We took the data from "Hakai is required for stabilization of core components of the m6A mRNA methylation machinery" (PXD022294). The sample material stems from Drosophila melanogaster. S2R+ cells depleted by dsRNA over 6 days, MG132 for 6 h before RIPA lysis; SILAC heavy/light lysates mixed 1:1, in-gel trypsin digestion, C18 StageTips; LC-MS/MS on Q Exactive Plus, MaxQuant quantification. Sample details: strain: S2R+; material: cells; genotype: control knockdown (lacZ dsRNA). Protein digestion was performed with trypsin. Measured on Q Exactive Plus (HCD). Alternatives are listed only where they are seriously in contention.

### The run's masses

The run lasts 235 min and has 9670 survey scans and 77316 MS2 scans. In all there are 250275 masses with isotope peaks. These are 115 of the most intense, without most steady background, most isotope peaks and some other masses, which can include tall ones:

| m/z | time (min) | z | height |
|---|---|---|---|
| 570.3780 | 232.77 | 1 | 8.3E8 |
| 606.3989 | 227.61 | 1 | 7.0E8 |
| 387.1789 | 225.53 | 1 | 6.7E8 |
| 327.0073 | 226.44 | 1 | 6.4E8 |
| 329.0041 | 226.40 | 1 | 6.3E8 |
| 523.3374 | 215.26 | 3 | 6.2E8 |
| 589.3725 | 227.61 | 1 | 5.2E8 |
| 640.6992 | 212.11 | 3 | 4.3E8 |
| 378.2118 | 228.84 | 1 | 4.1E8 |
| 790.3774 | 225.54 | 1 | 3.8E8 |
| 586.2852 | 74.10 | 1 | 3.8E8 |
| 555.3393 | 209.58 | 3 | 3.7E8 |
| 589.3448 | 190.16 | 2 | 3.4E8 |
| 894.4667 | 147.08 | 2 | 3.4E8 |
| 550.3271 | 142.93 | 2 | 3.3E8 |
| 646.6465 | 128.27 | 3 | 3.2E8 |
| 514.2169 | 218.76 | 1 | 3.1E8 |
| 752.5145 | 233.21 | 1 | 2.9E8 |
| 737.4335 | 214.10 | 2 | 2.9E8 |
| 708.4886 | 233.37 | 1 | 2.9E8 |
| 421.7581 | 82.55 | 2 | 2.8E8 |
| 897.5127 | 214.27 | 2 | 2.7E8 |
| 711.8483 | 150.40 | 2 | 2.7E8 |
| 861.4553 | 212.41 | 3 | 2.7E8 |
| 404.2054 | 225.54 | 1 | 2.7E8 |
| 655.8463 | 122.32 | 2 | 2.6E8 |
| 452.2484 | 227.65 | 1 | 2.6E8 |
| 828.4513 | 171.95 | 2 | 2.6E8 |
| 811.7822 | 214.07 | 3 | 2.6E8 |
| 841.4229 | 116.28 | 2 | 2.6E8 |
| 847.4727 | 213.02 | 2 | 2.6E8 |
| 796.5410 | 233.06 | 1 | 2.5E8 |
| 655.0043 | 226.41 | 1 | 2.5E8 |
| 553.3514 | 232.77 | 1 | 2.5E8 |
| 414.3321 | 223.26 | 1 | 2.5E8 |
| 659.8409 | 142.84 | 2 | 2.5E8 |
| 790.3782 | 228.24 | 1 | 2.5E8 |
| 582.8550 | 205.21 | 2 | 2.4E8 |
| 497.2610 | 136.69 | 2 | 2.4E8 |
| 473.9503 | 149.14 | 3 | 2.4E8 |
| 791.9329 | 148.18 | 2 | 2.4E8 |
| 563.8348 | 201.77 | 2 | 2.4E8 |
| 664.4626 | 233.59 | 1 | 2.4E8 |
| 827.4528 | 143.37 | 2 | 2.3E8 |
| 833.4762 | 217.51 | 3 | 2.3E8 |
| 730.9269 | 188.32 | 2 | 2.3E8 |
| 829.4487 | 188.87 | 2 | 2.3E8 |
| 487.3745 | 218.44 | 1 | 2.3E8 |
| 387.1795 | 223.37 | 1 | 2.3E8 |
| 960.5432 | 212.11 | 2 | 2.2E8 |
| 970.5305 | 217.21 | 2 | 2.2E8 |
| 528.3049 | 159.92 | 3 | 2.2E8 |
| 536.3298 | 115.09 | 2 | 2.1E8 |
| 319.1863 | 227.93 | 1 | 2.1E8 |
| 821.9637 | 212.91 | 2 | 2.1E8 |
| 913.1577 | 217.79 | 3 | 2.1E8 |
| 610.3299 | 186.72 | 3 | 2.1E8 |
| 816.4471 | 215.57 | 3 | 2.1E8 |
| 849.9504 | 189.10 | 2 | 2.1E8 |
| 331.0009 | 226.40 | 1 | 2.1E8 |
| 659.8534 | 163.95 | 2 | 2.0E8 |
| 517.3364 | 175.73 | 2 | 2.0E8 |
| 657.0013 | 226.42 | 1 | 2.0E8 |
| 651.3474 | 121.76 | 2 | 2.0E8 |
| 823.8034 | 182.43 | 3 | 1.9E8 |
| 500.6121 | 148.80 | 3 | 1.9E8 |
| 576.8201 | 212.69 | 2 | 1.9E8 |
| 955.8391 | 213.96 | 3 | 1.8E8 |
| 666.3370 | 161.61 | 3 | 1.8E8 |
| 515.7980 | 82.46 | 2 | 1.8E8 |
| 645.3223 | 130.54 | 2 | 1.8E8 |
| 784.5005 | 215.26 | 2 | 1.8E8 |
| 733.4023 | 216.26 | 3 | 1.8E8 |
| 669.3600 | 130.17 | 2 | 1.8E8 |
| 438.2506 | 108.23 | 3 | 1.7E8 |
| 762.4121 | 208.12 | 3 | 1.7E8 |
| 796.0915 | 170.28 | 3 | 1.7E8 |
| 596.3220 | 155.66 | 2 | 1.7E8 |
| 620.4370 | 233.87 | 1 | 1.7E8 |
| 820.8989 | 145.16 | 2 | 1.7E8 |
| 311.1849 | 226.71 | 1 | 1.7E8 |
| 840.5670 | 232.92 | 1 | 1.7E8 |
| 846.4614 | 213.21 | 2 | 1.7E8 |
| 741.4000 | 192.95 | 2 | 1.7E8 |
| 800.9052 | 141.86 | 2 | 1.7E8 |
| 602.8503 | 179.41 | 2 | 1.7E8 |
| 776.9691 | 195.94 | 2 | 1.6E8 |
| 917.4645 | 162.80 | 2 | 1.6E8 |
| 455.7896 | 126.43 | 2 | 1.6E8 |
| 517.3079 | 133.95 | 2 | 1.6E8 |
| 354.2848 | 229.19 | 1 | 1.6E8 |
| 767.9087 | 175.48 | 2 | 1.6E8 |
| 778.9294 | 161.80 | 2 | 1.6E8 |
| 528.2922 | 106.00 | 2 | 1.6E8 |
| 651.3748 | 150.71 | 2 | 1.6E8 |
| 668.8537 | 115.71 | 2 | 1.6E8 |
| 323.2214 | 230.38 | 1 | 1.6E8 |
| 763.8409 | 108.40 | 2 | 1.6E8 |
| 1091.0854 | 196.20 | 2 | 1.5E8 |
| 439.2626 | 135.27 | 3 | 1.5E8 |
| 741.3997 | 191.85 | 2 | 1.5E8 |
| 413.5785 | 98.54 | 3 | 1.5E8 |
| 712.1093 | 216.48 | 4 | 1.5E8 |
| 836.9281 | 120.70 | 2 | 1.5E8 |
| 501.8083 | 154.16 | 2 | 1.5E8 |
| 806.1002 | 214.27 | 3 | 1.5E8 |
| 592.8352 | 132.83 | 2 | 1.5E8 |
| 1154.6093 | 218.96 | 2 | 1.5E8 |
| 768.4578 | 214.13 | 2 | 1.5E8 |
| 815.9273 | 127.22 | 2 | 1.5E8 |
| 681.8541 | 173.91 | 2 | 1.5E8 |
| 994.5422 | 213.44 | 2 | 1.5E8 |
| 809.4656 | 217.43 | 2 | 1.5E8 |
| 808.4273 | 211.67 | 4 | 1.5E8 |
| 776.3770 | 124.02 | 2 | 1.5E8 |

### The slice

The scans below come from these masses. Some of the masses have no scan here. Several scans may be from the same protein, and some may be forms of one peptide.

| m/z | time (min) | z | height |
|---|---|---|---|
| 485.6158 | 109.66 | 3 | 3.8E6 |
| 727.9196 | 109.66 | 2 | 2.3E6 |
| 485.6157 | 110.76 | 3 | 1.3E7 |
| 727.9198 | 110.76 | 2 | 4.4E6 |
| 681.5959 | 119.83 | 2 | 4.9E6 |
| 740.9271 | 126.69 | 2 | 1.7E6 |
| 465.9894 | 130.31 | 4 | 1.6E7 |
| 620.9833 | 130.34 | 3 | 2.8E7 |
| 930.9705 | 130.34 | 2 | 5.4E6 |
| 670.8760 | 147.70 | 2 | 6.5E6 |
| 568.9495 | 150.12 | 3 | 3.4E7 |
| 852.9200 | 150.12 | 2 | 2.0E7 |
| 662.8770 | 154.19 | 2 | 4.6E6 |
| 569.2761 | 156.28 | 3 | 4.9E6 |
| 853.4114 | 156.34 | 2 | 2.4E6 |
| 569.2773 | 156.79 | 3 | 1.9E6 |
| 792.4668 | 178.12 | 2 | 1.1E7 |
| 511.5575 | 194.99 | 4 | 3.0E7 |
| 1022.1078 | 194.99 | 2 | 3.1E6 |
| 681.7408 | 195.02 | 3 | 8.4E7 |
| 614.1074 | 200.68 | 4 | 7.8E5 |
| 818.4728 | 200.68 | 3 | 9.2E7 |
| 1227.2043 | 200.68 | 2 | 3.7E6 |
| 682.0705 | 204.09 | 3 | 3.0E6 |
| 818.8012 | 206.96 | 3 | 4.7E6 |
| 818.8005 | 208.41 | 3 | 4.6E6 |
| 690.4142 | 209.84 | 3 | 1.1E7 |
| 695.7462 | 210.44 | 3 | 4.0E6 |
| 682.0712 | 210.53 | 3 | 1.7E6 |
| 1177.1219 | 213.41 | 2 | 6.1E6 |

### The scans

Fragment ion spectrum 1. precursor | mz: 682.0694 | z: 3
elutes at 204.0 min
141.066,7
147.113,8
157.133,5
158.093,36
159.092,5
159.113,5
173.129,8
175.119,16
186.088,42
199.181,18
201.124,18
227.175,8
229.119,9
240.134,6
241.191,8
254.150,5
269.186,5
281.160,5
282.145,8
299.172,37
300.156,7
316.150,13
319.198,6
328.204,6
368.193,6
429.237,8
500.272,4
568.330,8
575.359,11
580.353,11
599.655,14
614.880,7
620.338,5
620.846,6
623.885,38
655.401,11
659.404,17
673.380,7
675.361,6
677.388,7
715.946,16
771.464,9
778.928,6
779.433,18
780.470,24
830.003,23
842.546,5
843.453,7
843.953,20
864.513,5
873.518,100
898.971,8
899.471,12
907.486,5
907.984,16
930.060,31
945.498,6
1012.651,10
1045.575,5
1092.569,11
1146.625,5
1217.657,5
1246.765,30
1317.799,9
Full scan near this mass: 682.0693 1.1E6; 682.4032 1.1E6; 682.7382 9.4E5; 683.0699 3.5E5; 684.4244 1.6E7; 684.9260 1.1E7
Top hit: NAISVEIAPHGLLQ[Deamidated]AILKR
Probability: 0.95
From: Fatty acid synthase (FASN1, B7Z001)
Ion assignments: y1 = 175.12, y7 = 842.55, y9 = 1012.65, y10++ = 575.36, y11 = 1246.77, y11++ = 623.89, y12 = 1317.80, y12++ = 659.40, y13++ = 715.95, y14++ = 780.47, y15++ = 830.00, y16++ = 873.52, y17++ = 930.06, b2 = 186.09, b3 = 299.17, y14-H2O++ = 771.46, y16-H2O++ = 864.51, b3-H2O = 281.16, b3-NH3 = 282.15, b4-H2O = 368.19, a2 = 158.09, int(IS-CO) = 173.13, int(LL-CO) = 199.18, int(IS) = 201.12, int(LL) = 227.18, int(VE) = 229.12, int(SVE) = 316.15, int(ISVE) = 429.24

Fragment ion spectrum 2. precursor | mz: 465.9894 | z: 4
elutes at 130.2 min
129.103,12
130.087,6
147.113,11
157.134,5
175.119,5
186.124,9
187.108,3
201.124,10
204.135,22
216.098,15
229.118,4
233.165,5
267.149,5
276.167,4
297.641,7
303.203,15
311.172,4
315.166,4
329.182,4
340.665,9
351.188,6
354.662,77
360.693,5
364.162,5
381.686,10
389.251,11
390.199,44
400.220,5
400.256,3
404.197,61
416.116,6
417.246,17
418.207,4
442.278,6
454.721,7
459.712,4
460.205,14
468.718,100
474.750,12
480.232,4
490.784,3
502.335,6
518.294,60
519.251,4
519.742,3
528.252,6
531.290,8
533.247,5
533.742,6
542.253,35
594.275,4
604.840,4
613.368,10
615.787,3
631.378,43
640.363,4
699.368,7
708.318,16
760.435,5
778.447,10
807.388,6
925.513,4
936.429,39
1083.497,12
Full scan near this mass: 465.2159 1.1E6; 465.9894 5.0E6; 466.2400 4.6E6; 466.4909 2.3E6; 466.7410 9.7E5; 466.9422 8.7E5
Top hit: RGHENNVEFFLTNVGK
Probability: 0.99
From: Fatty acid synthase (FASN1, B7Z001)
Ion assignments: y1 = 147.11, y2 = 204.14, y3 = 303.20, y4 = 417.25, y5 = 518.29, y6 = 631.38, y7 = 778.45, y8 = 925.51, b3 = 351.19, b4 = 480.23, b5 = 594.28, b5++ = 297.64, b6 = 708.32, b6++ = 354.66, b7 = 807.39, b7++ = 404.20, b8 = 936.43, b8++ = 468.72, b9 = 1083.50, b9++ = 542.25, b10++ = 615.79, y1-H2O = 129.10, y1-NH3 = 130.09, y2-H2O = 186.12, y2-NH3 = 187.11, y4-NH3 = 400.22, y6-H2O = 613.37, y7-H2O = 760.44, b8-H2O++ = 459.71, b8-NH3++ = 460.21, b9-H2O++ = 533.25, b9-NH3++ = 533.74, int(VE-CO) = 201.12, int(TN) = 216.10, int(VE) = 229.12, int(LTN-H2O) = 311.17, int(TNV) = 315.17, int(LTN) = 329.18

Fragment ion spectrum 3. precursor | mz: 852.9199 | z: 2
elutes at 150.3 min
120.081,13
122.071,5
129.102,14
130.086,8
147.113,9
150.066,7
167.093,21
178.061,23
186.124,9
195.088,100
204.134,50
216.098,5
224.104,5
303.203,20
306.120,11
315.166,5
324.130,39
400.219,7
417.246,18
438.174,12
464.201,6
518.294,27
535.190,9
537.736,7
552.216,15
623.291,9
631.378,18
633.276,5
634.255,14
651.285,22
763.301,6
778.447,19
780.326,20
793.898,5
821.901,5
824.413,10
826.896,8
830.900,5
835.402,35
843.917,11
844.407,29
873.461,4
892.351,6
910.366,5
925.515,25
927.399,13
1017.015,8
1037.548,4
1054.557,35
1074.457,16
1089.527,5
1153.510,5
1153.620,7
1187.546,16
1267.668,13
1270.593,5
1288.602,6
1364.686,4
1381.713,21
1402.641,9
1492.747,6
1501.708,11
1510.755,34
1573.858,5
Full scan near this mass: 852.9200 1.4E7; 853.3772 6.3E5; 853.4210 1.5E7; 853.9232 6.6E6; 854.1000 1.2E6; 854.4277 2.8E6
Compared with scan 2, this peptide measures about 156.10 Da lighter. Shared peaks include scan 2's y1, y2, y3, y4, y5, y6, y7 and y8. Shifted by that mass: scan 2's b3 to 195.09 (b2 here), b4 to 324.13 (b3 here), b5 to 438.17 (b4 here), b6 to 552.22 (b5 here), b7 to 651.29 (b6 here).
Top hit: GHENNVEFFLTNVGK
Probability: 0.99
From: Fatty acid synthase (FASN1, B7Z001)
Ion assignments: y1 = 147.11, y2 = 204.13, y3 = 303.20, y4 = 417.25, y5 = 518.29, y6 = 631.38, y7 = 778.45, y8 = 925.52, y9 = 1054.56, y10 = 1153.62, y11 = 1267.67, y12 = 1381.71, y13 = 1510.76, y14++ = 824.41, b2 = 195.09, b3 = 324.13, b4 = 438.17, b5 = 552.22, b6 = 651.29, b7 = 780.33, b8 = 927.40, b8++ = 464.20, b9 = 1074.46, b9++ = 537.74, b10 = 1187.55, b11 = 1288.60, b12 = 1402.64, b13 = 1501.71, y1-H2O = 129.10, y1-NH3 = 130.09, y2-H2O = 186.12, y4-NH3 = 400.22, y12-NH3 = 1364.69, y13-H2O = 1492.75, b3-H2O = 306.12, b5-NH3 = 535.19, b6-H2O = 633.28, b6-NH3 = 634.26, b7-NH3 = 763.30, b8-NH3 = 910.37, b11-H2O = 1270.59, a2 = 167.09, a6 = 623.29, precursor-H2O++ = 843.92, precursor-NH3++ = 844.41, int(TN) = 216.10, int(TNV) = 315.17, imm. F = 120.08

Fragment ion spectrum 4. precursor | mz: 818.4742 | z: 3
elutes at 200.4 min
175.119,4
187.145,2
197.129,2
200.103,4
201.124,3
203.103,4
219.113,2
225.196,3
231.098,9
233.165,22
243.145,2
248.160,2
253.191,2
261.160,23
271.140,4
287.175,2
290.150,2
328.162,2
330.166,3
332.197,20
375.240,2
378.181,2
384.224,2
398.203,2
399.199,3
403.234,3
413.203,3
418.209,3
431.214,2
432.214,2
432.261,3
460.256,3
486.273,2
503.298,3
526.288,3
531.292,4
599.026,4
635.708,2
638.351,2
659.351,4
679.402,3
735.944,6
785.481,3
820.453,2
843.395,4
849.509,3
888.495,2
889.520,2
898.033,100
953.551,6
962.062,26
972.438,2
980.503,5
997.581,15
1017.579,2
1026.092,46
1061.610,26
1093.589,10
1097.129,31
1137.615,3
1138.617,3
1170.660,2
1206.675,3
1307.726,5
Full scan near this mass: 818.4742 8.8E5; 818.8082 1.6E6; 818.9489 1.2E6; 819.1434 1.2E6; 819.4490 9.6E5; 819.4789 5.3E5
Top hit: LFAAGAQPQVLTLVRPISYPVGR
Probability: 0.99
From: Fatty acid synthase (FASN1, B7Z001)
Ion assignments: y1 = 175.12, y8 = 888.50, y12++ = 679.40, y13++ = 735.94, y14++ = 785.48, y15++ = 849.51, y16++ = 898.03, y17++ = 962.06, y18++ = 997.58, y19++ = 1026.09, y20++ = 1061.61, y21++ = 1097.13, y22++ = 1170.66, b2 = 261.16, b3 = 332.20, b4 = 403.23, b5 = 460.26, b6 = 531.29, b7 = 659.35, y16-NH3++ = 889.52, y17-NH3++ = 953.55, y19-NH3++ = 1017.58, a2 = 233.17, a4 = 375.24, a5 = 432.26, a6 = 503.30, int(PV) = 197.13, int(AQ) = 200.10, int(IS) = 201.12, int(FA) = 219.11, int(AAGA) = 271.14, int(FAA) = 290.15, int(AGAQ) = 328.16

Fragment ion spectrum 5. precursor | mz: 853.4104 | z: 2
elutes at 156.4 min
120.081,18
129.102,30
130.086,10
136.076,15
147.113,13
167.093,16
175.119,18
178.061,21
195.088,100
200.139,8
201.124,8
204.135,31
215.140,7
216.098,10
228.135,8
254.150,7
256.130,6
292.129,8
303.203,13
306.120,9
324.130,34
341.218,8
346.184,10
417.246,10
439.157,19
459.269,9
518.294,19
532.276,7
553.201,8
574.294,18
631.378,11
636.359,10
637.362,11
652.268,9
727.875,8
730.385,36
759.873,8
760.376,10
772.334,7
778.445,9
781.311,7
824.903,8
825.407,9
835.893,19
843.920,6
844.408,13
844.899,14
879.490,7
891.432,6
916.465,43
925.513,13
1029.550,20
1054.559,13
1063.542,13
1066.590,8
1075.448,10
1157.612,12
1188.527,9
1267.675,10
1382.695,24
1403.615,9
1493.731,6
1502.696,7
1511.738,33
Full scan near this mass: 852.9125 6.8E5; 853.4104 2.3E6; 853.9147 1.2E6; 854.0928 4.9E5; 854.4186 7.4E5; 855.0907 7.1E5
Compared with scan 3, the neutral mass is about 0.98 Da heavier. The peaks in common include that scan's y3, y4, y5, y6, y7, y8, y9 and y11. Shifted by that mass: that scan's b4 to 439.16, b5 to 553.20, b6 to 652.27, b7 to 781.31, b9 to 1075.45.
Top hit: GHEN[Deamidated]NVEFFLTNVGK
Probability: 0.99
From: Fatty acid synthase (FASN1, B7Z001)
Ion assignments: y1 = 147.11, y2 = 204.14, y3 = 303.20, y4 = 417.25, y5 = 518.29, y6 = 631.38, y7 = 778.45, y8 = 925.51, y9 = 1054.56, y11 = 1267.68, y12 = 1382.70, y13 = 1511.74, y14++ = 824.90, b2 = 195.09, b3 = 324.13, b4 = 439.16, b5 = 553.20, b6 = 652.27, b7 = 781.31, b9 = 1075.45, b10 = 1188.53, b12 = 1403.62, b13 = 1502.70, y1-H2O = 129.10, y1-NH3 = 130.09, y13-H2O = 1493.73, b3-H2O = 306.12, a2 = 167.09, precursor-H2O++ = 844.41, precursor-NH3++ = 844.90, int(LT) = 215.14, int(TN) = 216.10, imm. F = 120.08, y14++ iso1 = 825.41

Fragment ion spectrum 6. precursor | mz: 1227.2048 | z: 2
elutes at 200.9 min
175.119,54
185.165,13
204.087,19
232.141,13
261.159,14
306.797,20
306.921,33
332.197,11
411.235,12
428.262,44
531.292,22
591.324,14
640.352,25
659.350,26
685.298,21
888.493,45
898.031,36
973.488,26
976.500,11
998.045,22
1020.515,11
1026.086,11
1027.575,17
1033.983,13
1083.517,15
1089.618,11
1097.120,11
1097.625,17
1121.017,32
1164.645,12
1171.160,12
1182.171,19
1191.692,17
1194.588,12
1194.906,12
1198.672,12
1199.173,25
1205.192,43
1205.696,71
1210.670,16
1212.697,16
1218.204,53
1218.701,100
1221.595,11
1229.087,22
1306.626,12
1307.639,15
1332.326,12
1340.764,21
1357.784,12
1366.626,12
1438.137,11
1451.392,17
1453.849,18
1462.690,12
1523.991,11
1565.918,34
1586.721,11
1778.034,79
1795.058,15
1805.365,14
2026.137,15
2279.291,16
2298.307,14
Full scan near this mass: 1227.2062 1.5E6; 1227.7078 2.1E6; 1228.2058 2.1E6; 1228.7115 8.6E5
The same neutral mass as scan 4, at another charge. The peaks in common include scan 4's b3, b6, b7, y1, y8, y16++, y19++ and y21++.
Top hit: LFAAGAQPQVLTLVRPISYPVGR
Probability: 0.99
From: Fatty acid synthase (FASN1, B7Z001)
Ion assignments: y1 = 175.12, y2 = 232.14, y4 = 428.26, y5 = 591.32, y8 = 888.49, y12 = 1357.78, y16 = 1795.06, y16++ = 898.03, y19++ = 1026.09, y21++ = 1097.12, b2 = 261.16, b3 = 332.20, b6 = 531.29, b7 = 659.35, b15 = 1565.92, b19 = 2026.14, b22 = 2279.29, y4-NH3 = 411.24, y9-NH3 = 1027.58, y12-NH3 = 1340.76, y13-NH3 = 1453.85, y16-NH3 = 1778.03, precursor-H2O++ = 1218.20, precursor-NH3++ = 1218.70, y21++ iso1 = 1097.63

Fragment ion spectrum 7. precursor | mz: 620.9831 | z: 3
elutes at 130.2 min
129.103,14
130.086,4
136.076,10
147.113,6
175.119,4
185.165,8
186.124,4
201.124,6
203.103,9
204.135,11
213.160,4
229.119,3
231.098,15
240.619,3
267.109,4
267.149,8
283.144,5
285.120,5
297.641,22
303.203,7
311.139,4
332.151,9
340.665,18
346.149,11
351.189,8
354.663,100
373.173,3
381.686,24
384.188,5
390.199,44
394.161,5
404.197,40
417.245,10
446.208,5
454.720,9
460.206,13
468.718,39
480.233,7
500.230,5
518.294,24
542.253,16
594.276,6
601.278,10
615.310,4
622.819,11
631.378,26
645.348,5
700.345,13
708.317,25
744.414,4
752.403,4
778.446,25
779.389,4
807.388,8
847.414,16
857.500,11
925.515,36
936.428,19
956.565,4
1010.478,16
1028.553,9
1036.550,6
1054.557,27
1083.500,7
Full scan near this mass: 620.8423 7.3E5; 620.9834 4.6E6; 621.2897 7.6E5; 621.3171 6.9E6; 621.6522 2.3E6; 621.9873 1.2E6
Same neutral mass as scan 2, at another charge and at about the same time. The peaks in common include scan 2's y1, y2, y3, y4, y5, y6, y7 and y8.
Top hit: RGHENNVEFFLTNVGK
Probability: 0.99
From: Fatty acid synthase (FASN1, B7Z001)
Ion assignments: y1 = 147.11, y2 = 204.14, y3 = 303.20, y4 = 417.25, y5 = 518.29, y6 = 631.38, y7 = 778.45, y8 = 925.52, y9 = 1054.56, b3 = 351.19, b4 = 480.23, b4++ = 240.62, b5 = 594.28, b5++ = 297.64, b6 = 708.32, b6++ = 354.66, b7 = 807.39, b7++ = 404.20, b8 = 936.43, b8++ = 468.72, b9 = 1083.50, b9++ = 542.25, y1-H2O = 129.10, y1-NH3 = 130.09, y2-H2O = 186.12, y9-H2O = 1036.55, b6-NH3++ = 346.15, b8-NH3++ = 460.21, a7 = 779.39, precursor-NH3+++ = 615.31, int(VE-CO) = 201.12, int(VE) = 229.12, int(HE) = 267.11

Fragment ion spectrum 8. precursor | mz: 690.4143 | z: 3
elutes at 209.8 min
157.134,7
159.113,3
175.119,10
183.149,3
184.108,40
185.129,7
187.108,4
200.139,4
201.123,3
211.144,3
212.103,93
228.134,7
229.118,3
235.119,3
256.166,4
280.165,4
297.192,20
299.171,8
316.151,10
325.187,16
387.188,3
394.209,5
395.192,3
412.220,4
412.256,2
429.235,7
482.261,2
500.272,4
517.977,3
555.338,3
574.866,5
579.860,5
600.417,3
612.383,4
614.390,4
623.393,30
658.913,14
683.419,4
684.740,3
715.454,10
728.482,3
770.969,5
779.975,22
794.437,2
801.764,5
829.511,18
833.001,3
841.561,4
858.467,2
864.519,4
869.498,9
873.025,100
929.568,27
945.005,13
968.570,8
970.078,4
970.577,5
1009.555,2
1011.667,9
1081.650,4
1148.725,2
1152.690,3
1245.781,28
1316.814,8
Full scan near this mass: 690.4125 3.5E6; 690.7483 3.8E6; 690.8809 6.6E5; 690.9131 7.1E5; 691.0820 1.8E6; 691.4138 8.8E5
Top hit: [Delta:H(2)C(2)]-NAISVEIAPHGLLQAILKR
Probability: 0.85
Other candidates: anything else (0.15)
From: Fatty acid synthase (FASN1, B7Z001)
Ion assignments: y1 = 175.12, y5 = 600.42, y6 = 728.48, y7 = 841.56, y9 = 1011.67, y10 = 1148.73, y10++ = 574.87, y11 = 1245.78, y11++ = 623.39, y12 = 1316.81, y12++ = 658.91, y13++ = 715.45, y14++ = 779.98, y15++ = 829.51, y16++ = 873.03, y17++ = 929.57, b2 = 212.10, b3 = 325.19, b4 = 412.22, y3-NH3++ = 200.14, y14-H2O++ = 770.97, y16-NH3++ = 864.52, b4-H2O = 394.21, b4-NH3 = 395.19, a2 = 184.11, a3 = 297.19, precursor-NH3+++ = 684.74, int(AI-CO) = 157.13, int(SV-CO) = 159.11, int(AI) = 185.13, int(SV) = 187.11, int(IS) = 201.12, int(VE) = 229.12, int(PH) = 235.12, int(SVE) = 316.15, int(GLLQ) = 412.26, int(ISVE) = 429.24

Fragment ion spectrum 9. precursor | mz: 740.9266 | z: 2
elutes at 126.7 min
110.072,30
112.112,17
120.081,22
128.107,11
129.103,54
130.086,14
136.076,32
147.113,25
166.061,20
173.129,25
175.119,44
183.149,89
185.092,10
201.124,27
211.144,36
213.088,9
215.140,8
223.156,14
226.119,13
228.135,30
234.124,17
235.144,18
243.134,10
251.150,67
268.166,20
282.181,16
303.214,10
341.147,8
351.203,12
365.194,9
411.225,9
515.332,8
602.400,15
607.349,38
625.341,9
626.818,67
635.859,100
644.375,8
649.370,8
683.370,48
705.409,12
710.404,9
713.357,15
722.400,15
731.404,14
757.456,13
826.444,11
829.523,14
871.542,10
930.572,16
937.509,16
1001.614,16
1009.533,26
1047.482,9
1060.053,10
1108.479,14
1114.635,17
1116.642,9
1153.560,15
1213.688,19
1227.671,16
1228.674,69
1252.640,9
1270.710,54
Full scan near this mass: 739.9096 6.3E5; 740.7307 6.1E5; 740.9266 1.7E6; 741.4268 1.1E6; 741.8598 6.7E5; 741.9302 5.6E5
Top hit: [Delta:H(2)C(2)]-ALGPDATNLSLVKR
Probability: 0.40
Other candidates: anything else (0.60)
From: Fatty acid synthase (FASN1, B7Z001), if the peptide is right
Ion assignments: y1 = 175.12, y2 = 303.21, y5 = 602.40, y7 = 829.52, y8 = 930.57, y9 = 1001.61, y10 = 1116.64, y11 = 1213.69, y11++ = 607.35, y12 = 1270.71, y12++ = 635.86, b2 = 211.14, b3 = 268.17, a2 = 183.15, int(GPDA) = 341.15

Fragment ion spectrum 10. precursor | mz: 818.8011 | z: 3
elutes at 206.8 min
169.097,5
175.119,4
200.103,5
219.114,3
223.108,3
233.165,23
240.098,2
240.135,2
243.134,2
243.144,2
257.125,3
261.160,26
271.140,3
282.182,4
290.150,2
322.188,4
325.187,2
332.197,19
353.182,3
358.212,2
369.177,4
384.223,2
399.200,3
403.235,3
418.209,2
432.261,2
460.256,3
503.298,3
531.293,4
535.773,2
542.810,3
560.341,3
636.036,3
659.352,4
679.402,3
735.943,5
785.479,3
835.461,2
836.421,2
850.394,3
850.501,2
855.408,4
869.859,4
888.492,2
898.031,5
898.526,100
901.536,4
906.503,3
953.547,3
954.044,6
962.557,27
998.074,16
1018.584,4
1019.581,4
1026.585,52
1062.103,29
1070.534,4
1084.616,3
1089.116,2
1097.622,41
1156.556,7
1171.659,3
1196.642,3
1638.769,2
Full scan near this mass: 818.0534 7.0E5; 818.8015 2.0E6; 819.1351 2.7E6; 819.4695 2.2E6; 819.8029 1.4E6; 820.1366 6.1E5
Compared with scan 4, this peptide measures about 0.98 Da heavier. Shared peaks include that scan's b5, b6, b7, y1, y8, y12++, y13++ and y14++. Shifted by that mass, divided by the ion's charge: that scan's y16++ to 898.53, y17++ to 962.56, y18++ to 998.07, y19++ to 1026.59, y20++ to 1062.10.
Top hit: LFAAGAQPQ[Deamidated]VLTLVRPISYPVGR
Probability: 0.95
From: Fatty acid synthase (FASN1, B7Z001)
Ion assignments: y1 = 175.12, y8 = 888.49, y12++ = 679.40, y13++ = 735.94, y14++ = 785.48, y16++ = 898.53, y17++ = 962.56, y18++ = 998.07, y19++ = 1026.59, y20++ = 1062.10, y21++ = 1097.62, b2 = 261.16, b3 = 332.20, b4 = 403.24, b5 = 460.26, b6 = 531.29, b7 = 659.35, y17-H2O++ = 953.55, y17-NH3++ = 954.04, y21-NH3++ = 1089.12, a2 = 233.17, a5 = 432.26, a6 = 503.30, int(AQ) = 200.10, int(FA) = 219.11, int(GAQ) = 257.13, int(AAGA) = 271.14, int(FAA) = 290.15

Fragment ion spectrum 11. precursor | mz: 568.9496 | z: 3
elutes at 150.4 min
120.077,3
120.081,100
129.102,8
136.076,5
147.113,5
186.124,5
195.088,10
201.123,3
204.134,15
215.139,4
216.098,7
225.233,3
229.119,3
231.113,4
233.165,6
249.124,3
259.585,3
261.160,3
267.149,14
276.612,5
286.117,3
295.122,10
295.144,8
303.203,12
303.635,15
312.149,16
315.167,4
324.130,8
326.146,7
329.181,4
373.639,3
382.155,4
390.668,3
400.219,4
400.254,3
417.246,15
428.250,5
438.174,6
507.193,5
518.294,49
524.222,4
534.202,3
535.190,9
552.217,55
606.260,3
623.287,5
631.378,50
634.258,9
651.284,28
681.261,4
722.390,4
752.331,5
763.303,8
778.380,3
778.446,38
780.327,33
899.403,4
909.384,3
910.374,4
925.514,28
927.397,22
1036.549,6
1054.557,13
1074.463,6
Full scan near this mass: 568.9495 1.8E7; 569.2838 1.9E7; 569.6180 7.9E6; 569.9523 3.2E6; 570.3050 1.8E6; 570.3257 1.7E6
The same neutral mass as scan 3, in a different charge state and at about the same time. Shared peaks include that scan's y2, y3, y4, y5, y6, y7, y8 and y9.
Top hit: GHENNVEFFLTNVGK
Probability: 0.99
From: Fatty acid synthase (FASN1, B7Z001)
Ion assignments: y1 = 147.11, y2 = 204.13, y3 = 303.20, y4 = 417.25, y5 = 518.29, y6 = 631.38, y7 = 778.45, y8 = 925.51, y9 = 1054.56, b2 = 195.09, b3 = 324.13, b4 = 438.17, b5 = 552.22, b5++ = 276.61, b6 = 651.28, b6++ = 326.15, b7 = 780.33, b7++ = 390.67, b8 = 927.40, b9 = 1074.46, y1-H2O = 129.10, y2-H2O = 186.12, y4-NH3 = 400.22, y9-H2O = 1036.55, b5-H2O = 534.20, b5-NH3 = 535.19, b6-NH3 = 634.26, b7-NH3 = 763.30, b7-NH3++ = 382.16, b8-H2O = 909.38, b8-NH3 = 910.37, a5 = 524.22, a6 = 623.29, a7 = 752.33, a8 = 899.40, int(VE-CO) = 201.12, int(LT) = 215.14, int(TN) = 216.10, int(VE) = 229.12, int(FL-CO) = 233.17, int(FL) = 261.16, int(FF-CO) = 267.15, int(FF) = 295.14, int(TNV) = 315.17, int(LTN) = 329.18, int(LTNV) = 428.25, imm. F = 120.08

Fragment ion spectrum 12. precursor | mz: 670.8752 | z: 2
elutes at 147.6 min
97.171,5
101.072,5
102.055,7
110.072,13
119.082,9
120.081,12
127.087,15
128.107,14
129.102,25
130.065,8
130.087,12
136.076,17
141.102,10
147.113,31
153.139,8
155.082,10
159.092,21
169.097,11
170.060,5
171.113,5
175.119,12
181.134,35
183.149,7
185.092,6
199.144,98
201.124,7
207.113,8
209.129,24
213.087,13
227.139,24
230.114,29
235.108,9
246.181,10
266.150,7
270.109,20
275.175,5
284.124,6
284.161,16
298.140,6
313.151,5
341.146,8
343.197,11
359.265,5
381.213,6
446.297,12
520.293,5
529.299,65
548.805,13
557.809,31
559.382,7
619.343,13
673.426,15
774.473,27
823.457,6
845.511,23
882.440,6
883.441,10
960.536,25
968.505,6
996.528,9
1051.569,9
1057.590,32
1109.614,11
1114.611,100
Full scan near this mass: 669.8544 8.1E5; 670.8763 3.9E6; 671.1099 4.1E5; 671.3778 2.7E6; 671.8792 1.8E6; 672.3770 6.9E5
Top hit: [Acetyl]-ALGPDATNLSLVK
Probability: 0.75
Other candidates: anything else (0.25)
From: Fatty acid synthase (FASN1, B7Z001), if the peptide is right
Ion assignments: y1 = 147.11, y2 = 246.18, y3 = 359.27, y4 = 446.30, y5 = 559.38, y6 = 673.43, y7 = 774.47, y8 = 845.51, y9 = 960.54, y10 = 1057.59, y10++ = 529.30, y11 = 1114.61, y11++ = 557.81, b2 = 227.14, b3 = 284.16, b4 = 381.21, y1-H2O = 129.10, y1-NH3 = 130.09, y10-H2O++ = 520.29, y11-H2O++ = 548.81, b2-H2O = 209.13, b3-H2O = 266.15, a2 = 199.14, int(GP-CO) = 127.09, int(GP) = 155.08, int(LG) = 171.11, int(PD-CO) = 185.09, int(LS) = 201.12, int(PD) = 213.09, int(GPD) = 270.11, int(PDA) = 284.12, int(GPDA) = 341.15

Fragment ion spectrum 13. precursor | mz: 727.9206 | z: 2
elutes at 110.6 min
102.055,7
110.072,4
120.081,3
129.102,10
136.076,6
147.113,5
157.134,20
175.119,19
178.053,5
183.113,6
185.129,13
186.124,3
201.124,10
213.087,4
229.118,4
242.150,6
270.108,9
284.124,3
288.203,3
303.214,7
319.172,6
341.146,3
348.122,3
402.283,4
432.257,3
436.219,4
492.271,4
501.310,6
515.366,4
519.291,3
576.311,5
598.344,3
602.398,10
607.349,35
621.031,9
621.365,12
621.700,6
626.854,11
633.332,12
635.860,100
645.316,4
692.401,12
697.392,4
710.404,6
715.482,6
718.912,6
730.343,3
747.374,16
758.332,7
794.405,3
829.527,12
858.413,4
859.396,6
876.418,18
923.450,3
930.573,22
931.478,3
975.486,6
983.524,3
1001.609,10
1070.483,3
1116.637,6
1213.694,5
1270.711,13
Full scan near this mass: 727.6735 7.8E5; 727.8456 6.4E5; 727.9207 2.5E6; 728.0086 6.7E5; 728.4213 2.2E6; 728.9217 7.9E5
Top hit: ALGPDATNLSLVKR
Probability: 0.99
From: Fatty acid synthase (FASN1, B7Z001)
Ion assignments: y1 = 175.12, y2 = 303.21, y3 = 402.28, y4 = 515.37, y5 = 602.40, y6 = 715.48, y7 = 829.53, y8 = 930.57, y9 = 1001.61, y9++ = 501.31, y10 = 1116.64, y11 = 1213.69, y11++ = 607.35, y12 = 1270.71, y12++ = 635.86, y13++ = 692.40, b2 = 185.13, b3 = 242.15, y11-H2O++ = 598.34, y12-H2O++ = 626.85, b5-H2O = 436.22, b10-NH3 = 923.45, a2 = 157.13, precursor-H2O++ = 718.91, int(LS-H2O) = 183.11, int(LS) = 201.12, int(PD) = 213.09, int(GPD) = 270.11, int(PDA) = 284.12, int(GPDA) = 341.15

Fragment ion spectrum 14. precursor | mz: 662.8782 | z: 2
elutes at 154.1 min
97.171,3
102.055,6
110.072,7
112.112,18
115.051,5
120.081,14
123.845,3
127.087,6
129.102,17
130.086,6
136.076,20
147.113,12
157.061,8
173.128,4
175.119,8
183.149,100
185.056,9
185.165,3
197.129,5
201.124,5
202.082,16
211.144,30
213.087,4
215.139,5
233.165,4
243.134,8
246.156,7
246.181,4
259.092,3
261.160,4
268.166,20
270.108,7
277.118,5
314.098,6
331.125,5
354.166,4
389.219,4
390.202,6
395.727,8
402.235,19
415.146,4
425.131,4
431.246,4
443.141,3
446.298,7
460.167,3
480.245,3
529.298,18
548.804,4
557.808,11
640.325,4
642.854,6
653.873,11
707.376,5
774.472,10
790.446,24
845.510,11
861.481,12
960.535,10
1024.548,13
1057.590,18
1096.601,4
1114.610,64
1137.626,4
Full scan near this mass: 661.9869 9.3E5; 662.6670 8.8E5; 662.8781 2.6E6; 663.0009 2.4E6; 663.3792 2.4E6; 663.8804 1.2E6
Top hit: [Delta:H(2)C(2)]-ALGPDATNLSLVK
Probability: 0.70
Other candidates: anything else (0.30)
From: Fatty acid synthase (FASN1, B7Z001), if the peptide is right
Ion assignments: y1 = 147.11, y2 = 246.18, y4 = 446.30, y7 = 774.47, y8 = 845.51, y9 = 960.54, y10 = 1057.59, y10++ = 529.30, y11 = 1114.61, y11++ = 557.81, b2 = 211.14, b3 = 268.17, b5 = 480.25, y1-H2O = 129.10, y1-NH3 = 130.09, y11-H2O = 1096.60, y11-H2O++ = 548.80, a2 = 183.15, precursor-H2O++ = 653.87, int(LS-CO) = 173.13, int(LS) = 201.12, int(PD) = 213.09, int(GPD) = 270.11

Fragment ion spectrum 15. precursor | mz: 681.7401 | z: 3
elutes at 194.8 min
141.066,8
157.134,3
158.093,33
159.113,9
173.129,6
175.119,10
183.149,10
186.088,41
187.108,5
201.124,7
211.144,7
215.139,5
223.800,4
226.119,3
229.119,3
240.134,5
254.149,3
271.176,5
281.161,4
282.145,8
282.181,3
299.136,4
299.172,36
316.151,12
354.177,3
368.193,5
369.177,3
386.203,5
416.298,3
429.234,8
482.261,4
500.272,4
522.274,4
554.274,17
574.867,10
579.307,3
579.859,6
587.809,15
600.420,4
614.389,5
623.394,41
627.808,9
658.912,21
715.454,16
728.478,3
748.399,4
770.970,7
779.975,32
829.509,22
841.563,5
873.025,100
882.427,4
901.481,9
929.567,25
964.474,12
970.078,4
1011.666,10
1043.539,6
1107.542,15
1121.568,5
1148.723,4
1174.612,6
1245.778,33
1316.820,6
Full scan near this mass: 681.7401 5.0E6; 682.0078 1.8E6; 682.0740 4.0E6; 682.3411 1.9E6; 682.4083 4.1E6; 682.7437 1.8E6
Against scan 1, the neutral mass is about 0.99 Da lighter. The peaks in common include that scan's b2, b3 and y1. Shifted by that mass, divided by the ion's charge: that scan's y7 to 841.56, y9 to 1011.67, y10++ to 574.87, y11 to 1245.78, y11++ to 623.39.
Top hit: NAISVEIAPHGLLQAILKR
Probability: 0.99
From: Fatty acid synthase (FASN1, B7Z001)
Ion assignments: y1 = 175.12, y3 = 416.30, y5 = 600.42, y6 = 728.48, y7 = 841.56, y9 = 1011.67, y10 = 1148.72, y10++ = 574.87, y11 = 1245.78, y11++ = 623.39, y12 = 1316.82, y12++ = 658.91, y13++ = 715.45, y14++ = 779.98, y15++ = 829.51, y16++ = 873.03, y17++ = 929.57, b2 = 186.09, b3 = 299.17, b4 = 386.20, y14-H2O++ = 770.97, b3-H2O = 281.16, b3-NH3 = 282.15, b4-H2O = 368.19, b4-NH3 = 369.18, a2 = 158.09, a3 = 271.18, int(SV-CO) = 159.11, int(IS-CO) = 173.13, int(SV) = 187.11, int(IS) = 201.12, int(VE) = 229.12, int(IAP) = 282.18, int(SVE) = 316.15, int(ISVE) = 429.23

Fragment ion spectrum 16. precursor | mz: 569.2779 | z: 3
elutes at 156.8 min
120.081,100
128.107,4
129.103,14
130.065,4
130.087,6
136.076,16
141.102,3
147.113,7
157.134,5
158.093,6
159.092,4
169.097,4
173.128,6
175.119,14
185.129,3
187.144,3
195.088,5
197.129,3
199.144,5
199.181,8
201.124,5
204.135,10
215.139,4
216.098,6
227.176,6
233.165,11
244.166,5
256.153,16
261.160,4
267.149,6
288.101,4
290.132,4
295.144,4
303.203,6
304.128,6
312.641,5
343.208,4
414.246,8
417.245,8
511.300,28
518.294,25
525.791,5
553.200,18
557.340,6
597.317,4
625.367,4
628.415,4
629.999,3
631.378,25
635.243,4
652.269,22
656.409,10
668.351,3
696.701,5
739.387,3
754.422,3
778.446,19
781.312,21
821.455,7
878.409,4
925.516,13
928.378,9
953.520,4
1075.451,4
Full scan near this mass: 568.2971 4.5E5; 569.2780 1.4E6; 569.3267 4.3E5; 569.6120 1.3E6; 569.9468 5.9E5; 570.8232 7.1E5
Same neutral mass as scan 5, in a different charge state and at about the same time. The peaks in common include scan 5's y1, y2, y3, y4, y5, y6, y7 and y8.
Top hit: GHEN[Deamidated]NVEFFLTNVGK
Probability: 0.60
Other candidates: GHENN[Deamidated]VEFFLTNVGK (0.40)
Too few site-determining ions to place the modification firmly.
From: Fatty acid synthase (FASN1, B7Z001)
Ion assignments under the best match: y1 = 147.11, y2 = 204.14, y3 = 303.20, y4 = 417.25, y5 = 518.29, y6 = 631.38, y7 = 778.45, y8 = 925.52, b2 = 195.09, b5 = 553.20, b6 = 652.27, b7 = 781.31, b8 = 928.38, b9 = 1075.45, y1-H2O = 129.10, y1-NH3 = 130.09, b6-NH3 = 635.24, int(LT-CO) = 187.14, int(LT-H2O) = 197.13, int(LT) = 215.14, int(TN) = 216.10, int(FL-CO) = 233.17, int(FL) = 261.16, int(FF-CO) = 267.15, int(FF) = 295.14, imm. F = 120.08

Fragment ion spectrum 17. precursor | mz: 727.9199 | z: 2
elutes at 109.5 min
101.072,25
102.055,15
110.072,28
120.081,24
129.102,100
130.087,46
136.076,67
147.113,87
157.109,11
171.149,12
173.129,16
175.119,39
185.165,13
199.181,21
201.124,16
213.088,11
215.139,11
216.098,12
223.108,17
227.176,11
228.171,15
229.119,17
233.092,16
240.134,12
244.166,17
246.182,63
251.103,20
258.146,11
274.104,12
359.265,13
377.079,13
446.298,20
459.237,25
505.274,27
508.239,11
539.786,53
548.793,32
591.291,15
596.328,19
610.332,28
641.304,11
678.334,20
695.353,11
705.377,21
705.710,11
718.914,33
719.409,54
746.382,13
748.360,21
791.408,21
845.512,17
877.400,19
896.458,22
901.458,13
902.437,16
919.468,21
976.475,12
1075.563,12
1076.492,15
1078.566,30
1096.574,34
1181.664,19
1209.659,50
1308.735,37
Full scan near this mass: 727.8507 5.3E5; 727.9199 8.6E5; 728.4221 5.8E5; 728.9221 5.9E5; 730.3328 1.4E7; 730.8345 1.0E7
Top hit: RALGPDATNLSLVK
Probability: 0.90
From: Fatty acid synthase (FASN1, B7Z001)
Ion assignments: y1 = 147.11, y2 = 246.18, y3 = 359.27, y4 = 446.30, y8 = 845.51, b6 = 610.33, b9 = 896.46, b10++ = 505.27, b11 = 1096.57, b11++ = 548.79, b12 = 1209.66, b13 = 1308.74, y1-H2O = 129.10, y1-NH3 = 130.09, y2-H2O = 228.17, b11-H2O = 1078.57, b11-H2O++ = 539.79, b12-H2O++ = 596.33, a12 = 1181.66, precursor-H2O++ = 718.91, precursor-NH3++ = 719.41, int(LS-CO) = 173.13, int(LS) = 201.12, int(PD) = 213.09, int(TN) = 216.10

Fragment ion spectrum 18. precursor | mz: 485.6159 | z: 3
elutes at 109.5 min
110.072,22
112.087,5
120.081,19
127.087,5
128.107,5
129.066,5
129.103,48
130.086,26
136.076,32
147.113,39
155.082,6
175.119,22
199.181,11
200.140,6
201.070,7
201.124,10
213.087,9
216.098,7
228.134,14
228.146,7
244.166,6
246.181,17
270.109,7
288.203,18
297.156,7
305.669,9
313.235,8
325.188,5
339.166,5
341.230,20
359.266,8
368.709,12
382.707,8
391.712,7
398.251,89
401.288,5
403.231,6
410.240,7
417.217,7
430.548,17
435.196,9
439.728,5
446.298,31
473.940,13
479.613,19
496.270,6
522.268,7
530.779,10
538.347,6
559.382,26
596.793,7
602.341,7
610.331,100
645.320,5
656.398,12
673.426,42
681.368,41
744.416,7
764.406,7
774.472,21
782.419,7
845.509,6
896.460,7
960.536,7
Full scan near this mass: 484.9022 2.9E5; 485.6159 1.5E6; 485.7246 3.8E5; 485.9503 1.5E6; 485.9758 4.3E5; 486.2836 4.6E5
The same neutral mass as scan 17, at another charge and at about the same time. Shared peaks include that scan's b6, b9, y1, y2, y3, y4 and y8.
Top hit: RALGPDATNLSLVK
Probability: 0.99
From: Fatty acid synthase (FASN1, B7Z001)
Ion assignments: y1 = 147.11, y2 = 246.18, y3 = 359.27, y4 = 446.30, y5 = 559.38, y6 = 673.43, y7 = 774.47, y8 = 845.51, y9 = 960.54, b2 = 228.15, b3 = 341.23, b4 = 398.25, b6 = 610.33, b6++ = 305.67, b7 = 681.37, b8 = 782.42, b8++ = 391.71, b9 = 896.46, y1-H2O = 129.10, y1-NH3 = 130.09, y6-NH3 = 656.40, b6-NH3++ = 297.16, b8-H2O = 764.41, b8-H2O++ = 382.71, b9-H2O++ = 439.73, b10-H2O++ = 496.27, a3 = 313.24, precursor-H2O+++ = 479.61, int(GP-CO) = 127.09, int(GP) = 155.08, int(NL-CO) = 200.14, int(LS) = 201.12, int(PD) = 213.09, int(TN) = 216.10, int(NL) = 228.13, int(GPD) = 270.11, imm. R-NH3 = 112.09

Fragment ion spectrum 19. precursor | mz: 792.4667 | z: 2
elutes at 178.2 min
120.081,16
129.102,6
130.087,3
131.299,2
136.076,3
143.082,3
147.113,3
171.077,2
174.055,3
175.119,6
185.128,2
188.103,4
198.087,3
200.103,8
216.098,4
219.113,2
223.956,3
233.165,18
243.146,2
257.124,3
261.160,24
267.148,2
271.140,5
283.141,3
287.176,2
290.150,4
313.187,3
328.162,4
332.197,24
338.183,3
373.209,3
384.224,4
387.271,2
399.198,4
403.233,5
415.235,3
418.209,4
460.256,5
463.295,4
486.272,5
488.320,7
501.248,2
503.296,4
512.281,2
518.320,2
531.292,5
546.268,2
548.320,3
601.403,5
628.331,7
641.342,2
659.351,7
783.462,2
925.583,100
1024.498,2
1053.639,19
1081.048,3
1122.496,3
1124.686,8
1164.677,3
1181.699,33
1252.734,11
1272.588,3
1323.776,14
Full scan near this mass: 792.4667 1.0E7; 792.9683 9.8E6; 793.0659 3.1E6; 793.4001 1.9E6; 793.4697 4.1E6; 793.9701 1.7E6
Against scan 6, the neutral mass is about 869.48 Da lighter. The peaks in common include scan 6's b2, b3, b6, b7 and y1. Moved by the same mass, divided by the ion's charge: scan 6's y12 to 488.32 (y4 here), y16 to 925.58 (y8 here), y16++ to 463.30 (y8++ here).
Top hit: LFAAGAQPQVLTLVR
Probability: 0.99
From: Fatty acid synthase (FASN1, B7Z001)
Ion assignments: y1 = 175.12, y3 = 387.27, y4 = 488.32, y5 = 601.40, y8 = 925.58, y8++ = 463.30, y9 = 1053.64, y10 = 1124.69, y11 = 1181.70, y12 = 1252.73, y13 = 1323.78, b2 = 261.16, b3 = 332.20, b4 = 403.23, b5 = 460.26, b6 = 531.29, b7 = 659.35, y9-H2O++ = 518.32, y11-NH3 = 1164.68, b7-H2O = 641.34, a2 = 233.17, a6 = 503.30, precursor-H2O++ = 783.46, int(AA) = 143.08, int(AQ) = 200.10, int(FA) = 219.11, int(GAQ) = 257.12, int(AAGA) = 271.14, int(FAA) = 290.15, int(AGAQ) = 328.16, imm. F = 120.08

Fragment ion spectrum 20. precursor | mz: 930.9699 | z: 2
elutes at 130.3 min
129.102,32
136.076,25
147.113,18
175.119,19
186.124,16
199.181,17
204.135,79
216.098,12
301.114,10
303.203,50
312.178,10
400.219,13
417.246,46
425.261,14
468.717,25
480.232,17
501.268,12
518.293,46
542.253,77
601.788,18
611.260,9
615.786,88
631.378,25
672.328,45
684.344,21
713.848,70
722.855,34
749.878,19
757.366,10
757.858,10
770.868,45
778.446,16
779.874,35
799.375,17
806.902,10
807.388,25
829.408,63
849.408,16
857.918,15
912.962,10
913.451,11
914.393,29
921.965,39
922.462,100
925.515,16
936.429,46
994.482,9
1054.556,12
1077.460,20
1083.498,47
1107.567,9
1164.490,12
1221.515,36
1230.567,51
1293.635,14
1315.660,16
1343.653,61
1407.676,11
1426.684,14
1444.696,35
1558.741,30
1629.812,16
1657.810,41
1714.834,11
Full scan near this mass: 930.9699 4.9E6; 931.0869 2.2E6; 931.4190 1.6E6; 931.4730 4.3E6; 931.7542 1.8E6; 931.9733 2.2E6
The same neutral mass as scan 7, at another charge and at about the same time. Shared peaks include that scan's y2, y3, y4, y5, y6, y7, y8 and y9.
Top hit: RGHENNVEFFLTNVGK
Probability: 0.99
From: Fatty acid synthase (FASN1, B7Z001)
Ion assignments: y1 = 147.11, y2 = 204.14, y3 = 303.20, y4 = 417.25, y5 = 518.29, y6 = 631.38, y7 = 778.45, y8 = 925.52, y9 = 1054.56, b4 = 480.23, b7 = 807.39, b8 = 936.43, b8++ = 468.72, b9 = 1083.50, b9++ = 542.25, b10 = 1230.57, b10++ = 615.79, b11 = 1343.65, b11++ = 672.33, b12 = 1444.70, b12++ = 722.86, b13 = 1558.74, b13++ = 779.87, b14 = 1657.81, b14++ = 829.41, b15 = 1714.83, b15++ = 857.92, y1-H2O = 129.10, y2-H2O = 186.12, y4-NH3 = 400.22, y5-NH3 = 501.27, y14-H2O = 1629.81, b12-H2O = 1426.68, b12-H2O++ = 713.85, b13-H2O++ = 770.87, b15-NH3++ = 849.41, a11 = 1315.66, precursor-H2O++ = 921.97, precursor-NH3++ = 922.46, int(TN) = 216.10
Probable second peptide in the scan: LLGDIHDETLGENYGSYDDSGDIHR (3+, m/z 931.09): y1 = 175.12, y2 = 312.18, y3 = 425.26, y6 = 684.34, y7 = 799.38, y8 = 914.39, b9 = 994.48, y9 = 1077.46, b10 = 1107.57, y10 = 1164.49, y11 = 1221.52, b12 = 1293.64, b13 = 1407.68

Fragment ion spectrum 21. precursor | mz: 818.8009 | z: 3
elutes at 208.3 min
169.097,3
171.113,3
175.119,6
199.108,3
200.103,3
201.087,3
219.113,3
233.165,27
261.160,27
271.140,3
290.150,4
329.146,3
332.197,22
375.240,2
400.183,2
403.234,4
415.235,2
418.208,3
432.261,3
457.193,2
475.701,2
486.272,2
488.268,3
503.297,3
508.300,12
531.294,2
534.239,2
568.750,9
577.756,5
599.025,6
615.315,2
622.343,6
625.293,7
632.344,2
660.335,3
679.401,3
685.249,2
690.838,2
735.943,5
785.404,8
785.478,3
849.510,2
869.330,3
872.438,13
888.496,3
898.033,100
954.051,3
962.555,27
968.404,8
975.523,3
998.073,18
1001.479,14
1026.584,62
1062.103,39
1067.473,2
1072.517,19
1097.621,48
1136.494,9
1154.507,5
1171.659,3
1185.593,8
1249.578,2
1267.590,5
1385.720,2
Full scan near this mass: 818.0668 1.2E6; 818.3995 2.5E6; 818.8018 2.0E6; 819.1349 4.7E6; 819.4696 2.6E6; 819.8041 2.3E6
The same precursor as scan 10. A modification may sit on another residue here, which would move the fragments between the two sites. Shared peaks include that scan's y12++, y13++, y14++, y17++, y18++, y19++, y20++ and y21++.
Top hit: LFAAGAQ[Deamidated]PQVLTLVRPISYPVGR
Probability: 0.99
From: Fatty acid synthase (FASN1, B7Z001)
Ion assignments: y1 = 175.12, y8 = 888.50, y12++ = 679.40, y13++ = 735.94, y14++ = 785.48, y15++ = 849.51, y16++ = 898.03, y17++ = 962.56, y18++ = 998.07, y19++ = 1026.58, y20++ = 1062.10, y21++ = 1097.62, b2 = 261.16, b3 = 332.20, b4 = 403.23, b6 = 531.29, b7 = 660.34, a2 = 233.17, a4 = 375.24, a6 = 503.30, a7 = 632.34, int(AAG) = 200.10, int(AQ[Deamidated]) = 201.09, int(FA) = 219.11, int(AAGA) = 271.14, int(FAA) = 290.15, int(AGAQ[Deamidated]) = 329.15

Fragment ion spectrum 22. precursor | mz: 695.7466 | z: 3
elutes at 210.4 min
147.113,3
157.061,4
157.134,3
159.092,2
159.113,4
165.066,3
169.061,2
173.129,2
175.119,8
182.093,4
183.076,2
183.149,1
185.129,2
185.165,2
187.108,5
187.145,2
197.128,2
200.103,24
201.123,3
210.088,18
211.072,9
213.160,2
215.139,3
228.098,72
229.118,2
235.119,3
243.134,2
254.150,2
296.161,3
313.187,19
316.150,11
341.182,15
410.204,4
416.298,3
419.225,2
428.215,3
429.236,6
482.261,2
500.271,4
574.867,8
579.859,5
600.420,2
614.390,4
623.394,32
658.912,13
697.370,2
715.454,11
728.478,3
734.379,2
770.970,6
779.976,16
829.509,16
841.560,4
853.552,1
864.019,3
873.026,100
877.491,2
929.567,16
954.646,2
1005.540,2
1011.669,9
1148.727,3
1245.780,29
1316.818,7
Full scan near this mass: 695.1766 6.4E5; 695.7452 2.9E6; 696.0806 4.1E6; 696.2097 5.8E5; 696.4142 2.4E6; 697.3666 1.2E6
Relative to scan 15, this peptide measures about 42.02 Da heavier. Recurring here: that scan's y11++, y12, y12++, y13++, y14++, y15++, y16++ and y17++. Shifted by that mass: scan 15's b3 to 341.18, b4 to 428.22.
Top hit: [Acetyl]-NAISVEIAPHGLLQAILKR
Probability: 0.85
Other candidates: anything else (0.15)
From: Fatty acid synthase (FASN1, B7Z001)
Ion assignments: y1 = 175.12, y3 = 416.30, y5 = 600.42, y6 = 728.48, y7 = 841.56, y8 = 954.65, y9 = 1011.67, y10 = 1148.73, y10++ = 574.87, y11 = 1245.78, y11++ = 623.39, y12 = 1316.82, y12++ = 658.91, y13++ = 715.45, y14++ = 779.98, y15++ = 829.51, y16++ = 873.03, y17++ = 929.57, b1 = 157.06, b2 = 228.10, b3 = 341.18, b4 = 428.22, y14-H2O++ = 770.97, y16-H2O++ = 864.02, b2-H2O = 210.09, b2-NH3 = 211.07, b4-H2O = 410.20, a2 = 200.10, a3 = 313.19, int(AI-CO) = 157.13, int(SV-CO) = 159.11, int(IS-CO) = 173.13, int(AI) = 185.13, int(SV) = 187.11, int(IS) = 201.12, int(EI-CO) = 215.14, int(VE) = 229.12, int(PH) = 235.12, int(EI) = 243.13, int(SVE) = 316.15, int(ISVE) = 429.24

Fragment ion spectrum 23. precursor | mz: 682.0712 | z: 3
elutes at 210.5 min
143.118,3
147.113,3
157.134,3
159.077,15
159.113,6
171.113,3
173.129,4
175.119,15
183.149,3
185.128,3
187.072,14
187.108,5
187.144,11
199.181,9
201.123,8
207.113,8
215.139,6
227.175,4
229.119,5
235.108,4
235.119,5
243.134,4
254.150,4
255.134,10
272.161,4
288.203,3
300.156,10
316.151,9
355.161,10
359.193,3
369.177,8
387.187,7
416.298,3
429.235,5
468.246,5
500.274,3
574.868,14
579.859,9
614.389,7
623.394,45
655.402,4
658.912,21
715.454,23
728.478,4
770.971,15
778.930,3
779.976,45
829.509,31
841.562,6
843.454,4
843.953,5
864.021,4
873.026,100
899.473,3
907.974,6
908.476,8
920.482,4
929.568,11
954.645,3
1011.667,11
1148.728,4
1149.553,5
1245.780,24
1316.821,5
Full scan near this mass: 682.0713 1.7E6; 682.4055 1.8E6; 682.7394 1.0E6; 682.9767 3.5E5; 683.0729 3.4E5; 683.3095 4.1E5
Relative to scan 15, the neutral mass is about 0.99 Da heavier. Recurring here: scan 15's y11++, y12, y12++, y13++, y14++, y15++, y16++ and y17++. Shifted by that mass: scan 15's b4 to 387.19.
Top hit: N[Deamidated]AISVEIAPHGLLQAILKR
Probability: 0.98
From: Fatty acid synthase (FASN1, B7Z001)
Ion assignments: y1 = 175.12, y3 = 416.30, y6 = 728.48, y7 = 841.56, y8 = 954.65, y9 = 1011.67, y10 = 1148.73, y10++ = 574.87, y11 = 1245.78, y11++ = 623.39, y12 = 1316.82, y12++ = 658.91, y13++ = 715.45, y14++ = 779.98, y15++ = 829.51, y16++ = 873.03, y17++ = 929.57, b2 = 187.07, b3 = 300.16, b4 = 387.19, y14-H2O++ = 770.97, y16-H2O++ = 864.02, b4-H2O = 369.18, b5-H2O = 468.25, a2 = 159.08, a3 = 272.16, a4 = 359.19, int(GL-CO) = 143.12, int(AI-CO) = 157.13, int(SV-CO) = 159.11, int(GL) = 171.11, int(IS-CO) = 173.13, int(AI) = 185.13, int(SV) = 187.11, int(LL-CO) = 199.18, int(IS) = 201.12, int(EI-CO) = 215.14, int(LL) = 227.18, int(VE) = 229.12, int(PH) = 235.12, int(EI) = 243.13, int(SVE) = 316.15, int(ISVE) = 429.24

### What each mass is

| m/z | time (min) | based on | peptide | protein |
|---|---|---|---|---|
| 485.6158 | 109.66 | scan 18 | RALGPDATNLSLVK | FASN1 |
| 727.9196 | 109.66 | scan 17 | RALGPDATNLSLVK | FASN1 |
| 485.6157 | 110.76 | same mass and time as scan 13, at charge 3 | ALGPDATNLSLVKR | FASN1 |
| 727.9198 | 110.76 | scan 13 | ALGPDATNLSLVKR | FASN1 |
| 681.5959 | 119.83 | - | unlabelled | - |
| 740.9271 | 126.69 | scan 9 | [Delta:H(2)C(2)]-ALGPDATNLSLVKR (only a guess) | FASN1, if the peptide is right |
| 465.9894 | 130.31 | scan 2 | RGHENNVEFFLTNVGK | FASN1 |
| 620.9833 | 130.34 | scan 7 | RGHENNVEFFLTNVGK | FASN1 |
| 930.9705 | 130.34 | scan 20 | RGHENNVEFFLTNVGK | FASN1 |
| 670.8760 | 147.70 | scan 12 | [Acetyl]-ALGPDATNLSLVK (uncertain) | FASN1, if the peptide is right |
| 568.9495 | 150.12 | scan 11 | GHENNVEFFLTNVGK | FASN1 |
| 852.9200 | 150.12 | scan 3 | GHENNVEFFLTNVGK | FASN1 |
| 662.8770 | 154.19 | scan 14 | [Delta:H(2)C(2)]-ALGPDATNLSLVK (uncertain) | FASN1, if the peptide is right |
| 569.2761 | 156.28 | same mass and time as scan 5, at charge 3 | GHEN[Deamidated]NVEFFLTNVGK | FASN1 |
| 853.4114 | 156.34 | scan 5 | GHEN[Deamidated]NVEFFLTNVGK | FASN1 |
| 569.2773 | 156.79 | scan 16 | GHEN[Deamidated]NVEFFLTNVGK (site uncertain) | FASN1 |
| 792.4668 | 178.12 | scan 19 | LFAAGAQPQVLTLVR | FASN1 |
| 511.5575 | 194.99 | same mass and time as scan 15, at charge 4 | NAISVEIAPHGLLQAILKR | FASN1 |
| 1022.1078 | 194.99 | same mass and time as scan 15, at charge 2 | NAISVEIAPHGLLQAILKR | FASN1 |
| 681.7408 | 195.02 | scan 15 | NAISVEIAPHGLLQAILKR | FASN1 |
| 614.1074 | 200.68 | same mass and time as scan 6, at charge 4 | LFAAGAQPQVLTLVRPISYPVGR | FASN1 |
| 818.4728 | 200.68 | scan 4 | LFAAGAQPQVLTLVRPISYPVGR | FASN1 |
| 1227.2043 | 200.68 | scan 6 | LFAAGAQPQVLTLVRPISYPVGR | FASN1 |
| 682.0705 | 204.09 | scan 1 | NAISVEIAPHGLLQ[Deamidated]AILKR | FASN1 |
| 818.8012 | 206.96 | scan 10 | LFAAGAQPQ[Deamidated]VLTLVRPISYPVGR | FASN1 |
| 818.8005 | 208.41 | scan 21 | LFAAGAQ[Deamidated]PQVLTLVRPISYPVGR | FASN1 |
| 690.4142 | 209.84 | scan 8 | [Delta:H(2)C(2)]-NAISVEIAPHGLLQAILKR | FASN1 |
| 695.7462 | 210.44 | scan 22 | [Acetyl]-NAISVEIAPHGLLQAILKR | FASN1 |
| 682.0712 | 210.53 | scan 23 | N[Deamidated]AISVEIAPHGLLQAILKR | FASN1 |
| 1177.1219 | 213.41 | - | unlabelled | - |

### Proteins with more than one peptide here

- Scans 1, 2, 3, 4, 5, 6, 7, 8, 10, 11, 13, 15, 16, 17, 18, 19, 20, 21, 22 and 23: 7 peptides of Fatty acid synthase (FASN1, B7Z001). These scans cover residues 895-965 of its 2540 residues. Scans 9, 12 and 14 may belong here too.